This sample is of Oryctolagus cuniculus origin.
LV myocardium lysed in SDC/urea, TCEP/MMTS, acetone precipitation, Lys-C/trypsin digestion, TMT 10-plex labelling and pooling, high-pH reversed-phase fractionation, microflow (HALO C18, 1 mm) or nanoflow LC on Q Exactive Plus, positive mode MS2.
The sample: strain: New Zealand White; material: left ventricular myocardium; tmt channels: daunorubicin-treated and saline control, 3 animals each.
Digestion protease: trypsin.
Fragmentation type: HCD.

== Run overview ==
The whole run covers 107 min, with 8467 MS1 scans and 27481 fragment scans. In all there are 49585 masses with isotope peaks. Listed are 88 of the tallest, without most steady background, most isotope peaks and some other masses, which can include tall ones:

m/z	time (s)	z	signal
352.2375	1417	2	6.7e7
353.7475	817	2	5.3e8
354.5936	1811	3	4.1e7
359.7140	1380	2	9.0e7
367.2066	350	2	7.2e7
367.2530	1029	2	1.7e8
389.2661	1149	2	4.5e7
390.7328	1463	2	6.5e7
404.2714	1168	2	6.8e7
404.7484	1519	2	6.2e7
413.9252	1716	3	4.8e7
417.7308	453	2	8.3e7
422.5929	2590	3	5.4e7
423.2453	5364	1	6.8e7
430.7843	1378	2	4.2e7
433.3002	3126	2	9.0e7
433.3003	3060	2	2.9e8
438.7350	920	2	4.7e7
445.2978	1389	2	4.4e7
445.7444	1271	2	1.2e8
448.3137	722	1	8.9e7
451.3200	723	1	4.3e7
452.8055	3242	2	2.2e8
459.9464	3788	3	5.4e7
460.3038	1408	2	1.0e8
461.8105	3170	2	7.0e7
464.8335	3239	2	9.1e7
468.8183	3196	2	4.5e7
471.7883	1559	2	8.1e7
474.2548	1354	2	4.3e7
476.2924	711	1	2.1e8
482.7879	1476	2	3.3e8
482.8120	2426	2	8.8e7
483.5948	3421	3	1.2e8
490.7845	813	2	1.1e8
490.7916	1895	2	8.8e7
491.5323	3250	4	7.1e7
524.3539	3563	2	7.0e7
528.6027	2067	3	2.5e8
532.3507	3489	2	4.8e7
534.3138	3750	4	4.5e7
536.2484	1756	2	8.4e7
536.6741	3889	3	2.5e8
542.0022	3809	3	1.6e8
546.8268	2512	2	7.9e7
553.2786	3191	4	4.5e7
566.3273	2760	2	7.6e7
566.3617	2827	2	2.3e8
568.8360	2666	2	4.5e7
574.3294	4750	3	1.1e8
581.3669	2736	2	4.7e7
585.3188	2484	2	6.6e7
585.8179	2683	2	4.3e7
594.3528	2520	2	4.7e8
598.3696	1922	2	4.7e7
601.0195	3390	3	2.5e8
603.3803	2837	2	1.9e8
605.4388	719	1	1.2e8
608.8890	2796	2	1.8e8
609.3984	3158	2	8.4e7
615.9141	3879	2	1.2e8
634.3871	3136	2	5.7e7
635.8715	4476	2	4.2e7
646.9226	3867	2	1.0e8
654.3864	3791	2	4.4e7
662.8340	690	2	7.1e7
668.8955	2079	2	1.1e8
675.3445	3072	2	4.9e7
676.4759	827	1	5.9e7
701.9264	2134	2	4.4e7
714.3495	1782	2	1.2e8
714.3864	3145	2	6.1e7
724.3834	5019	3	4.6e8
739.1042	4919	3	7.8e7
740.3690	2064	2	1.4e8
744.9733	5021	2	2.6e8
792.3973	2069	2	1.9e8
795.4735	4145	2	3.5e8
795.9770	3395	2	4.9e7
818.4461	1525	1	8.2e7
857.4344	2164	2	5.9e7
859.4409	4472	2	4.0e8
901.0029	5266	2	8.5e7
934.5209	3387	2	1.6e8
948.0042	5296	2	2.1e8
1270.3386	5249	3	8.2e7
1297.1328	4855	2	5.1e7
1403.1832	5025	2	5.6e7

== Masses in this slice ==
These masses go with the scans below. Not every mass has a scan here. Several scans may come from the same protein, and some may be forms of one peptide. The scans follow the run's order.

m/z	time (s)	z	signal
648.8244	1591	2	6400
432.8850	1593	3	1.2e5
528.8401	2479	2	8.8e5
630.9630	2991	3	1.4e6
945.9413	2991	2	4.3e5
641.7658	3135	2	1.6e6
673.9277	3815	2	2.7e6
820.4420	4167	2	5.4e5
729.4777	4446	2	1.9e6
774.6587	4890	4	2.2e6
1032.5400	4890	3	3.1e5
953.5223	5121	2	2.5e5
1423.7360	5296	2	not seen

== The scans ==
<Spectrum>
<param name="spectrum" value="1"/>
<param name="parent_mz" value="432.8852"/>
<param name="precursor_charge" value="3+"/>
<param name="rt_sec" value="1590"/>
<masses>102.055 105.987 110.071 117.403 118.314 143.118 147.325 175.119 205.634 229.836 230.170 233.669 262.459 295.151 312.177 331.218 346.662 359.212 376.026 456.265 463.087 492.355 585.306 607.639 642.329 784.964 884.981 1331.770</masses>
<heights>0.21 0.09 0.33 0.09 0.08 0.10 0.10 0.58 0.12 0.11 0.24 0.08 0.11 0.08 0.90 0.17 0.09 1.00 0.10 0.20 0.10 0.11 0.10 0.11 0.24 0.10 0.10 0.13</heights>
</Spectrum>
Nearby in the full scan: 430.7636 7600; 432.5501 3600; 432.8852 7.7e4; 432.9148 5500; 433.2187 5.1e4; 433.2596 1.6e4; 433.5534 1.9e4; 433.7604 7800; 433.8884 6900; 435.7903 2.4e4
Ranked matches:
1. [TMT6plex]-EPEGLDDHR (highly likely)
Source protein: FYVE, RhoGEF and PH domain containing 5 (FGD5, A0A5F9DPX1)
Peak labels:
m/z 102.055: immonium E
m/z 110.071: immonium H
m/z 175.119: y1
m/z 230.170: intact tag
m/z 295.151: y2-NH3
m/z 312.177: y2
m/z 331.218: a1
m/z 359.212: b1
m/z 456.265: b2
m/z 585.306: b3
m/z 642.329: b4

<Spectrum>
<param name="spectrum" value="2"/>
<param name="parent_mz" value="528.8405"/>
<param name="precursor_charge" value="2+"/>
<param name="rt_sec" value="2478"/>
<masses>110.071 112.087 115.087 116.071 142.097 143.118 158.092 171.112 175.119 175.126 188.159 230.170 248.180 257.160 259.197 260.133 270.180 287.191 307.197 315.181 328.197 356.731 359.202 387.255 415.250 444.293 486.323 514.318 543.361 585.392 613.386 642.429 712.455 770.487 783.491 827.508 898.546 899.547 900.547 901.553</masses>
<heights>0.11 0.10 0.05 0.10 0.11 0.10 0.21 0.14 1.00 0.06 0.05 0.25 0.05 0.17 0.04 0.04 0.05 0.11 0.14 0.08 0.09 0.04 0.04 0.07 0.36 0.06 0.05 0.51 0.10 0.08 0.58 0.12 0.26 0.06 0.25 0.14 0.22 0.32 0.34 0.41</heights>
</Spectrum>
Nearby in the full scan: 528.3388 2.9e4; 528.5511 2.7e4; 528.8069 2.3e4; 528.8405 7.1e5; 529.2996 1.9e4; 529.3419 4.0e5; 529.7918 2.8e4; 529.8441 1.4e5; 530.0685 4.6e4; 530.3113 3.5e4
Ranked matches:
1. [TMT6plex]-GQVVVAVR (almost certain)
Source protein: Dermatopontin (DPT, G1SNC7)
Peak labels:
m/z 112.087: immonium R-NH3
m/z 143.118: internal VA-CO
m/z 158.092: y1-NH3
m/z 171.112: internal VA
m/z 175.119: y1
m/z 230.170: intact tag
m/z 257.160: y2-NH3
m/z 259.197: a1
m/z 270.180: internal VVA
m/z 287.191: b1
m/z 328.197: y3-NH3
m/z 387.255: a2
m/z 415.250: b2
m/z 444.293: y4
m/z 486.323: a3
m/z 514.318: b3
m/z 543.361: y5
m/z 585.392: a4
m/z 613.386: b4
m/z 642.429: y6
m/z 712.455: b5
m/z 770.487: y7
m/z 783.491: b6

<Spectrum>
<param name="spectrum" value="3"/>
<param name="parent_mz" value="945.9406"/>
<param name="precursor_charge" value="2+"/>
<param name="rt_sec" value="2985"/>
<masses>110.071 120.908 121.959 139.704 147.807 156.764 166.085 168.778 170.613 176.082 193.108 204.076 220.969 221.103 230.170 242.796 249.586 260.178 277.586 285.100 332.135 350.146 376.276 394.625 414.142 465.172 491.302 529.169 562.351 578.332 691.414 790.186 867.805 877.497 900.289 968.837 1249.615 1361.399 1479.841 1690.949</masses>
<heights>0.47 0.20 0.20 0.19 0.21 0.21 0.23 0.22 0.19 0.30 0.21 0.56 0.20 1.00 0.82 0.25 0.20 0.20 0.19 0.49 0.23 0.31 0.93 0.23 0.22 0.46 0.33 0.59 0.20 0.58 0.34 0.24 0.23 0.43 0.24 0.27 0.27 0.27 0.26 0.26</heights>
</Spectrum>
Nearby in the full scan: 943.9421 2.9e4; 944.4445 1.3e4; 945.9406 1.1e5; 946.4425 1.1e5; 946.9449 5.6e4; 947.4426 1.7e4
Ranked matches:
1. M[Oxidation]HEDINEEWISDK[TMT6plex] (highly likely)
2. MH[Oxidation]EDINEEWISDK[TMT6plex] (less likely)
The peaks do not settle the modification site.
Source protein: NADH-ubiquinone oxidoreductase 75 kDa subunit, mitochondrial (NDUFS1, G1T359)
Peak labels, assuming the first:
m/z 110.071: immonium H
m/z 221.103: b2-CH4SO
m/z 230.170: intact tag
m/z 285.100: b2
m/z 350.146: b3-CH4SO
m/z 376.276: y1
m/z 414.142: b3
m/z 465.172: b4-CH4SO
m/z 491.302: y2
m/z 529.169: b4
m/z 578.332: y3
m/z 691.414: y4
m/z 877.497: y5
m/z 1249.615: y8

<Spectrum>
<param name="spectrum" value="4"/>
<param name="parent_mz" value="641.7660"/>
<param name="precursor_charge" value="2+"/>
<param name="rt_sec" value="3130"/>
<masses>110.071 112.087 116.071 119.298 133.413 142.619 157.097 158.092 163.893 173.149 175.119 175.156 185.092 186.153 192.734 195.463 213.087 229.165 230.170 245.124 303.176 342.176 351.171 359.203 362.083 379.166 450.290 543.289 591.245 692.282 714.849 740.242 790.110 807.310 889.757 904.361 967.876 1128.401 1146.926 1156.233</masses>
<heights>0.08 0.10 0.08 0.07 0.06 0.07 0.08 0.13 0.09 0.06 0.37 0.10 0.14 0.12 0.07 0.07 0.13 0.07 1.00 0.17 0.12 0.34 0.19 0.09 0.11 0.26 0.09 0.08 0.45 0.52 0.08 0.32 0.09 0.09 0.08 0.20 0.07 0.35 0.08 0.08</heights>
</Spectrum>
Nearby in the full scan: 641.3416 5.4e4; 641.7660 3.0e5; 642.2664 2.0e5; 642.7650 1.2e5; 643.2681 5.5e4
Ranked matches:
1. [TMT6plex]-C[Methylthio]PDC[Methylthio]PSPSR (almost certain)
Source protein: Fetuin B (FETUB, G1SEK8)
Peak labels:
m/z 112.087: immonium R-NH3
m/z 157.097: internal PS-CO
m/z 158.092: y1-NH3
m/z 175.119: y1
m/z 185.092: internal PS
m/z 213.087: internal PD
m/z 230.170: intact tag
m/z 245.124: y2-NH3
m/z 342.176: y3-NH3
m/z 351.171: a1
m/z 359.203: y3
m/z 362.083: internal PDC[Methylthio]
m/z 379.166: b1
m/z 543.289: y5
m/z 591.245: b3
m/z 692.282: y6
m/z 740.242: b4
m/z 807.310: y7
m/z 904.361: y8

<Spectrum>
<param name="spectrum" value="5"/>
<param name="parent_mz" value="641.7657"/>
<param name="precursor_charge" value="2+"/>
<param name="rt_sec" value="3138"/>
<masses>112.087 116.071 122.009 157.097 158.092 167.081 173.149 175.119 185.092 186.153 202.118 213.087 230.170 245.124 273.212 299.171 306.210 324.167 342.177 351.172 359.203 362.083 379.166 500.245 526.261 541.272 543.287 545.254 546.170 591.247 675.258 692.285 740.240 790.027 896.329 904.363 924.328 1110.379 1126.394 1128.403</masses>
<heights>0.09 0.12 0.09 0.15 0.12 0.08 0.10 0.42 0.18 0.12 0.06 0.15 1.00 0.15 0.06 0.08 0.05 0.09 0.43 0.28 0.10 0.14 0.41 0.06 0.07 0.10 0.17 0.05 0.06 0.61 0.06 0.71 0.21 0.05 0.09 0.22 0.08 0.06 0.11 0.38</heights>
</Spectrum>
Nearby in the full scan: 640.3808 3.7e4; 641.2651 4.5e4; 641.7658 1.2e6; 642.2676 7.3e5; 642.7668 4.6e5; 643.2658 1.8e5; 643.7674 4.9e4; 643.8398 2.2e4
The same precursor as scan 4 and at about the same time. Shared peaks include that scan's b1, b3, b4, y1, y3, y5, y6 and y8.
Ranked matches:
1. [TMT6plex]-C[Methylthio]PDC[Methylthio]PSPSR (almost certain)
Source protein: Fetuin B (FETUB, G1SEK8)
Peak labels:
m/z 112.087: immonium R-NH3
m/z 157.097: internal PS-CO
m/z 158.092: y1-NH3
m/z 167.081: internal PS-H2O
m/z 175.119: y1
m/z 185.092: internal PS
m/z 213.087: internal PD
m/z 230.170: intact tag
m/z 245.124: y2-NH3
m/z 342.177: y3-NH3
m/z 351.172: a1
m/z 359.203: y3
m/z 362.083: internal PDC[Methylthio]
m/z 379.166: b1
m/z 526.261: y5-NH3
m/z 543.287: y5
m/z 546.170: internal PDC[Methylthio]PS
m/z 591.247: b3
m/z 675.258: y6-NH3
m/z 692.285: y6
m/z 740.240: b4
m/z 896.329: a6
m/z 904.363: y8
m/z 924.328: b6

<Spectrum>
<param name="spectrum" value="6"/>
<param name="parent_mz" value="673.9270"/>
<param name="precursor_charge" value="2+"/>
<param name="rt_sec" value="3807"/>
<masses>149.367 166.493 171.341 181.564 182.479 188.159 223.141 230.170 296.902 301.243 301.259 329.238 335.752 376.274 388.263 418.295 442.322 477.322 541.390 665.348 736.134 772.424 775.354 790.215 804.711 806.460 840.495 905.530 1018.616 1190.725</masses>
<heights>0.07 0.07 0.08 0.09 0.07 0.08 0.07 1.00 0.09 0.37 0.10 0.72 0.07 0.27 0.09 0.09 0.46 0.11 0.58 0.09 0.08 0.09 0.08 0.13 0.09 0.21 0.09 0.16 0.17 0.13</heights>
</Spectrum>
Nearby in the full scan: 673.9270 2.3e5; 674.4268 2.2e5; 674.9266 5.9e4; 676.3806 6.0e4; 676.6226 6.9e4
Ranked matches:
1. [TMT6plex]-VIVMPTTK[TMT6plex] (almost certain)
Source protein: Isoleucine--tRNA ligase, mitochondrial (IARS2, G1SZ93)
Peak labels:
m/z 230.170: intact tag
m/z 301.243: a1
m/z 329.238: b1
m/z 376.274: y1
m/z 442.322: b2
m/z 477.322: y2
m/z 541.390: b3
m/z 806.460: y5
m/z 905.530: y6
m/z 1018.616: y7

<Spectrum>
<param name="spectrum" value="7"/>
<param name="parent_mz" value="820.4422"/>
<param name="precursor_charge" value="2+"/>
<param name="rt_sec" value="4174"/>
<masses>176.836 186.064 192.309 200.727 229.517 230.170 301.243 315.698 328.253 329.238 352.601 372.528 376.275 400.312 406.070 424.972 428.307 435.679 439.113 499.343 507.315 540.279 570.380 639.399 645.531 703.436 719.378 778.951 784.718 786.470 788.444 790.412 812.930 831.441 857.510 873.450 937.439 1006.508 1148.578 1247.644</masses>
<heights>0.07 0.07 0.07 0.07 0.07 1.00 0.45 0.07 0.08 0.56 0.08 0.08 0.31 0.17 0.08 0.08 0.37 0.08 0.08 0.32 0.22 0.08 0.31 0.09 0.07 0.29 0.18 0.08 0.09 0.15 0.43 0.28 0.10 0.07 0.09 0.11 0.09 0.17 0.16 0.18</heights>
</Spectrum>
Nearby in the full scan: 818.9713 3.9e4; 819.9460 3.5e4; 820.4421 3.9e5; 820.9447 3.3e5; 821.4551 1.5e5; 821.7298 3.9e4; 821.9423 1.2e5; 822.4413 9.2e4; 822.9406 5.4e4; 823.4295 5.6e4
Ranked matches:
1. [TMT6plex]-VVAAC[Methylthio]AM[Oxidation]PVMK[TMT6plex] (almost certain)
Source protein: NADH-ubiquinone oxidoreductase 75 kDa subunit, mitochondrial (NDUFS1, G1T359)
Peak labels:
m/z 230.170: intact tag
m/z 301.243: a1
m/z 329.238: b1
m/z 376.275: y1
m/z 400.312: a2
m/z 428.307: b2
m/z 439.113: internal AC[Methylthio]AM[Oxidation]
m/z 499.343: b3
m/z 507.315: y2
m/z 570.380: b4
m/z 703.436: y4
m/z 719.378: b5
m/z 786.470: y5-CH4SO
m/z 788.444: p-CH4SO^2
m/z 790.412: b6
m/z 857.510: y6-CH4SO
m/z 873.450: b7-CH4SO
m/z 1006.508: y7-CH4SO
m/z 1148.578: y9-CH4SO
m/z 1247.644: y10-CH4SO

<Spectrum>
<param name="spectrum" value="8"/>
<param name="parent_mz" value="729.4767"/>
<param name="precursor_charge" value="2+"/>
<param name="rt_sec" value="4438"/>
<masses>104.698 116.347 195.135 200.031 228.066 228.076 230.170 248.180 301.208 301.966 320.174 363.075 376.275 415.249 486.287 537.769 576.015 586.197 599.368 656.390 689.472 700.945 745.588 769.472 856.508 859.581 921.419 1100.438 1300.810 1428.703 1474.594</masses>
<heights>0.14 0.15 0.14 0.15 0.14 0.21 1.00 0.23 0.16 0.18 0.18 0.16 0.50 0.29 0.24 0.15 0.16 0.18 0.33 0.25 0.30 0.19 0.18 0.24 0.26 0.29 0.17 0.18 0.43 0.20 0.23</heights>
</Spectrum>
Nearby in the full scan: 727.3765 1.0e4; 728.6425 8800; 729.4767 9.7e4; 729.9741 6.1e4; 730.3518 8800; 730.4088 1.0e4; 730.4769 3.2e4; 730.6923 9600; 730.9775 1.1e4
Ranked matches:
1. [TMT6plex]-ANAIGISLIK[TMT6plex] (almost certain)
Source protein: Glycerol-3-phosphate dehydrogenase [NAD(+)], cytoplasmic (GPD1, P08507)
Peak labels:
m/z 230.170: intact tag
m/z 301.208: b1
m/z 376.275: y1
m/z 415.249: b2
m/z 486.287: b3
m/z 599.368: b4
m/z 656.390: b5
m/z 689.472: y4
m/z 769.472: b6
m/z 856.508: b7
m/z 859.581: y6

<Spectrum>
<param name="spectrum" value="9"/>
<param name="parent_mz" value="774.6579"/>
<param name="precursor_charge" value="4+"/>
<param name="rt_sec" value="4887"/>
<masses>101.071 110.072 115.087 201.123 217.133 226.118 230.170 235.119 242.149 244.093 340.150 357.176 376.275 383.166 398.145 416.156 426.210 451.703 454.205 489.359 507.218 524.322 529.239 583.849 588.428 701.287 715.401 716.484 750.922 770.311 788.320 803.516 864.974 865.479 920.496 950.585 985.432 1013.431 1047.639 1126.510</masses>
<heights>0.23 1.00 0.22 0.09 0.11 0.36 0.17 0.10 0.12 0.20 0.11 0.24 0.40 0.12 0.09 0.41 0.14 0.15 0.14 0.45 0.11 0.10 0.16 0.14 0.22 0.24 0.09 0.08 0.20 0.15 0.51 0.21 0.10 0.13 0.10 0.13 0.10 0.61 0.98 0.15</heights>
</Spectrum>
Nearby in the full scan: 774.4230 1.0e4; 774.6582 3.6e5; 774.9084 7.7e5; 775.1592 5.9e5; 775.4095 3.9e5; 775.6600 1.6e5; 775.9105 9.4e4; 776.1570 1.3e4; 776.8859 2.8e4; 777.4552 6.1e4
Ranked matches:
1. YDHLGDSPQILQDIASGTHPFSQVLK[TMT6plex] (almost certain)
Source protein: NADH-ubiquinone oxidoreductase 75 kDa subunit, mitochondrial (NDUFS1, G1T359)
Peak labels:
m/z 101.071: immonium Q
m/z 110.072: immonium H
m/z 226.118: internal PQ
m/z 230.170: intact tag
m/z 235.119: internal HP
m/z 242.149: internal QI
m/z 244.093: internal QD
m/z 357.176: internal LQD
m/z 376.275: y1
m/z 383.166: internal SGTH
m/z 398.145: b3-H2O
m/z 416.156: b3
m/z 489.359: y2
m/z 507.218: b9^2
m/z 524.322: y7^2
m/z 529.239: b4
m/z 583.849: y8-H2O^2
m/z 588.428: y3
m/z 701.287: b6
m/z 715.401: y11^2
m/z 716.484: y4
m/z 750.922: y12^2
m/z 770.311: b7-H2O
m/z 788.320: b7
m/z 803.516: y5
m/z 864.974: y14^2
m/z 865.479: y14^2 isotope
m/z 920.496: y15-NH3^2
m/z 950.585: y6
m/z 985.432: a9
m/z 1013.431: b9
m/z 1047.639: y7
m/z 1126.510: b10

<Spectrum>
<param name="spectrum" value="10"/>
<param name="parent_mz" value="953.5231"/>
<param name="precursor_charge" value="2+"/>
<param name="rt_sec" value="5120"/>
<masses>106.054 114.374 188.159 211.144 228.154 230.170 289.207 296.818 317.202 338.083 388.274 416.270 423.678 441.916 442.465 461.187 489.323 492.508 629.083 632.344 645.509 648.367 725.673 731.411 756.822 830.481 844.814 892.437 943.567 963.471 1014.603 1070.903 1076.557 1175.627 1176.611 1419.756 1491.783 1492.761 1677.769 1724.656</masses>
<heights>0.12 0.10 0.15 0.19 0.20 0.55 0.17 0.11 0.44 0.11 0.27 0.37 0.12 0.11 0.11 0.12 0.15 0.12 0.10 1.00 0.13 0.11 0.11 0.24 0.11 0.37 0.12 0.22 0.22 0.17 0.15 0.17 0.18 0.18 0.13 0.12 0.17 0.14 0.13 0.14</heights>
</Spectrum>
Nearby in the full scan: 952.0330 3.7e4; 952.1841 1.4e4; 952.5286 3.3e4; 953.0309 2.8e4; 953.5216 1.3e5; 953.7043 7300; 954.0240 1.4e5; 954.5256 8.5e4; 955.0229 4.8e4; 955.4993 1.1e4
Ranked matches:
1. [TMT6plex]-SVTDVVIAPLC[Methylthio]TSIGR (highly likely)
Source protein: Caveolin (CAV2, G1T7J8)
Peak labels:
m/z 211.144: internal PL
m/z 230.170: intact tag
m/z 289.207: a1
m/z 317.202: b1
m/z 338.083: internal C[Methylthio]TS
m/z 388.274: a2
m/z 416.270: b2
m/z 461.187: internal PLC[Methylthio]T
m/z 489.323: a3
m/z 632.344: b4
m/z 731.411: b5
m/z 830.481: b6
m/z 892.437: y8
m/z 943.567: b7
m/z 963.471: y9
m/z 1014.603: b8
m/z 1076.557: y10
m/z 1175.627: y11

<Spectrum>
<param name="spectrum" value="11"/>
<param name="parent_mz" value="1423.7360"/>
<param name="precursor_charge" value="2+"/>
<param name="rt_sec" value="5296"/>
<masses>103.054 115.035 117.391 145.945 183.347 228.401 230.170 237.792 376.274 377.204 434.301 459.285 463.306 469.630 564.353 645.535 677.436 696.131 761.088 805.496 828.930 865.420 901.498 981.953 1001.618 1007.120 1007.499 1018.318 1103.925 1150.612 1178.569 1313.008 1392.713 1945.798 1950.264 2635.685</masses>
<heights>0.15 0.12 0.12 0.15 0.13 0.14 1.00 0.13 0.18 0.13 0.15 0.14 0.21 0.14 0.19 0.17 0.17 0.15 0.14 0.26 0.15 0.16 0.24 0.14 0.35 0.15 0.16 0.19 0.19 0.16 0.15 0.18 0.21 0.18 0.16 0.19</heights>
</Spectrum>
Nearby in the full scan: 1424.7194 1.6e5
Ranked matches:
1. [TMT6plex]-M[Oxidation]FMSELSGNIIDIC[Methylthio]PVGALTSK[TMT6plex] (highly likely)
2. [TMT6plex]-MFM[Oxidation]SELSGNIIDIC[Methylthio]PVGALTSK[TMT6plex] (less likely)
The peaks do not settle the modification site.
Source protein: NADH-ubiquinone oxidoreductase 75 kDa subunit, mitochondrial (NDUFS1, G1T359)
Peak labels, assuming the first:
m/z 230.170: intact tag
m/z 376.274: y1
m/z 377.204: b1
m/z 463.306: y2
m/z 564.353: y3
m/z 677.436: y4
m/z 805.496: y6
m/z 1001.618: y8
m/z 1007.499: b7-CH4SO
m/z 1150.612: y9
m/z 1178.569: b9-CH4SO

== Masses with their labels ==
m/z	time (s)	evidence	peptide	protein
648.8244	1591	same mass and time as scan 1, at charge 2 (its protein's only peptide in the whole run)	[TMT6plex]-EPEGLDDHR	FGD5 (rests on one peptide)
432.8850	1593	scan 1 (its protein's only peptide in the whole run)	[TMT6plex]-EPEGLDDHR	FGD5 (rests on one peptide)
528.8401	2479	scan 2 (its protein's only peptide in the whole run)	[TMT6plex]-GQVVVAVR	DPT (rests on one peptide)
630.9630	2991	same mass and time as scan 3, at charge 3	M[Oxidation]HEDINEEWISDK[TMT6plex] (site uncertain)	NDUFS1
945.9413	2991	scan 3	M[Oxidation]HEDINEEWISDK[TMT6plex] (site uncertain)	NDUFS1
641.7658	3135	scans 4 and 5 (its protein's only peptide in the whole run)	[TMT6plex]-C[Methylthio]PDC[Methylthio]PSPSR	FETUB (rests on one peptide)
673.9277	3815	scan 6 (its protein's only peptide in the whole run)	[TMT6plex]-VIVMPTTK[TMT6plex]	IARS2 (rests on one peptide)
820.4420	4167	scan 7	[TMT6plex]-VVAAC[Methylthio]AM[Oxidation]PVMK[TMT6plex]	NDUFS1
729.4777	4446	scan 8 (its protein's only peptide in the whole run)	[TMT6plex]-ANAIGISLIK[TMT6plex]	GPD1 (rests on one peptide)
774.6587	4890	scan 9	YDHLGDSPQILQDIASGTHPFSQVLK[TMT6plex]	NDUFS1
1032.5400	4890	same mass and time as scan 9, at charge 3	YDHLGDSPQILQDIASGTHPFSQVLK[TMT6plex]	NDUFS1
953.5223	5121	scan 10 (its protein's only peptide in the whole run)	[TMT6plex]-SVTDVVIAPLC[Methylthio]TSIGR	CAV2 (rests on one peptide)
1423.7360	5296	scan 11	[TMT6plex]-M[Oxidation]FMSELSGNIIDIC[Methylthio]PVGALTSK[TMT6plex] (site uncertain)	NDUFS1

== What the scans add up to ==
- Scans 3, 7, 9 and 11: 4 peptides of NADH-ubiquinone oxidoreductase 75 kDa subunit, mitochondrial (NDUFS1, G1T359). These scans cover residues 88-98, 213-234, 277-289 and 442-467 of its 727 residues.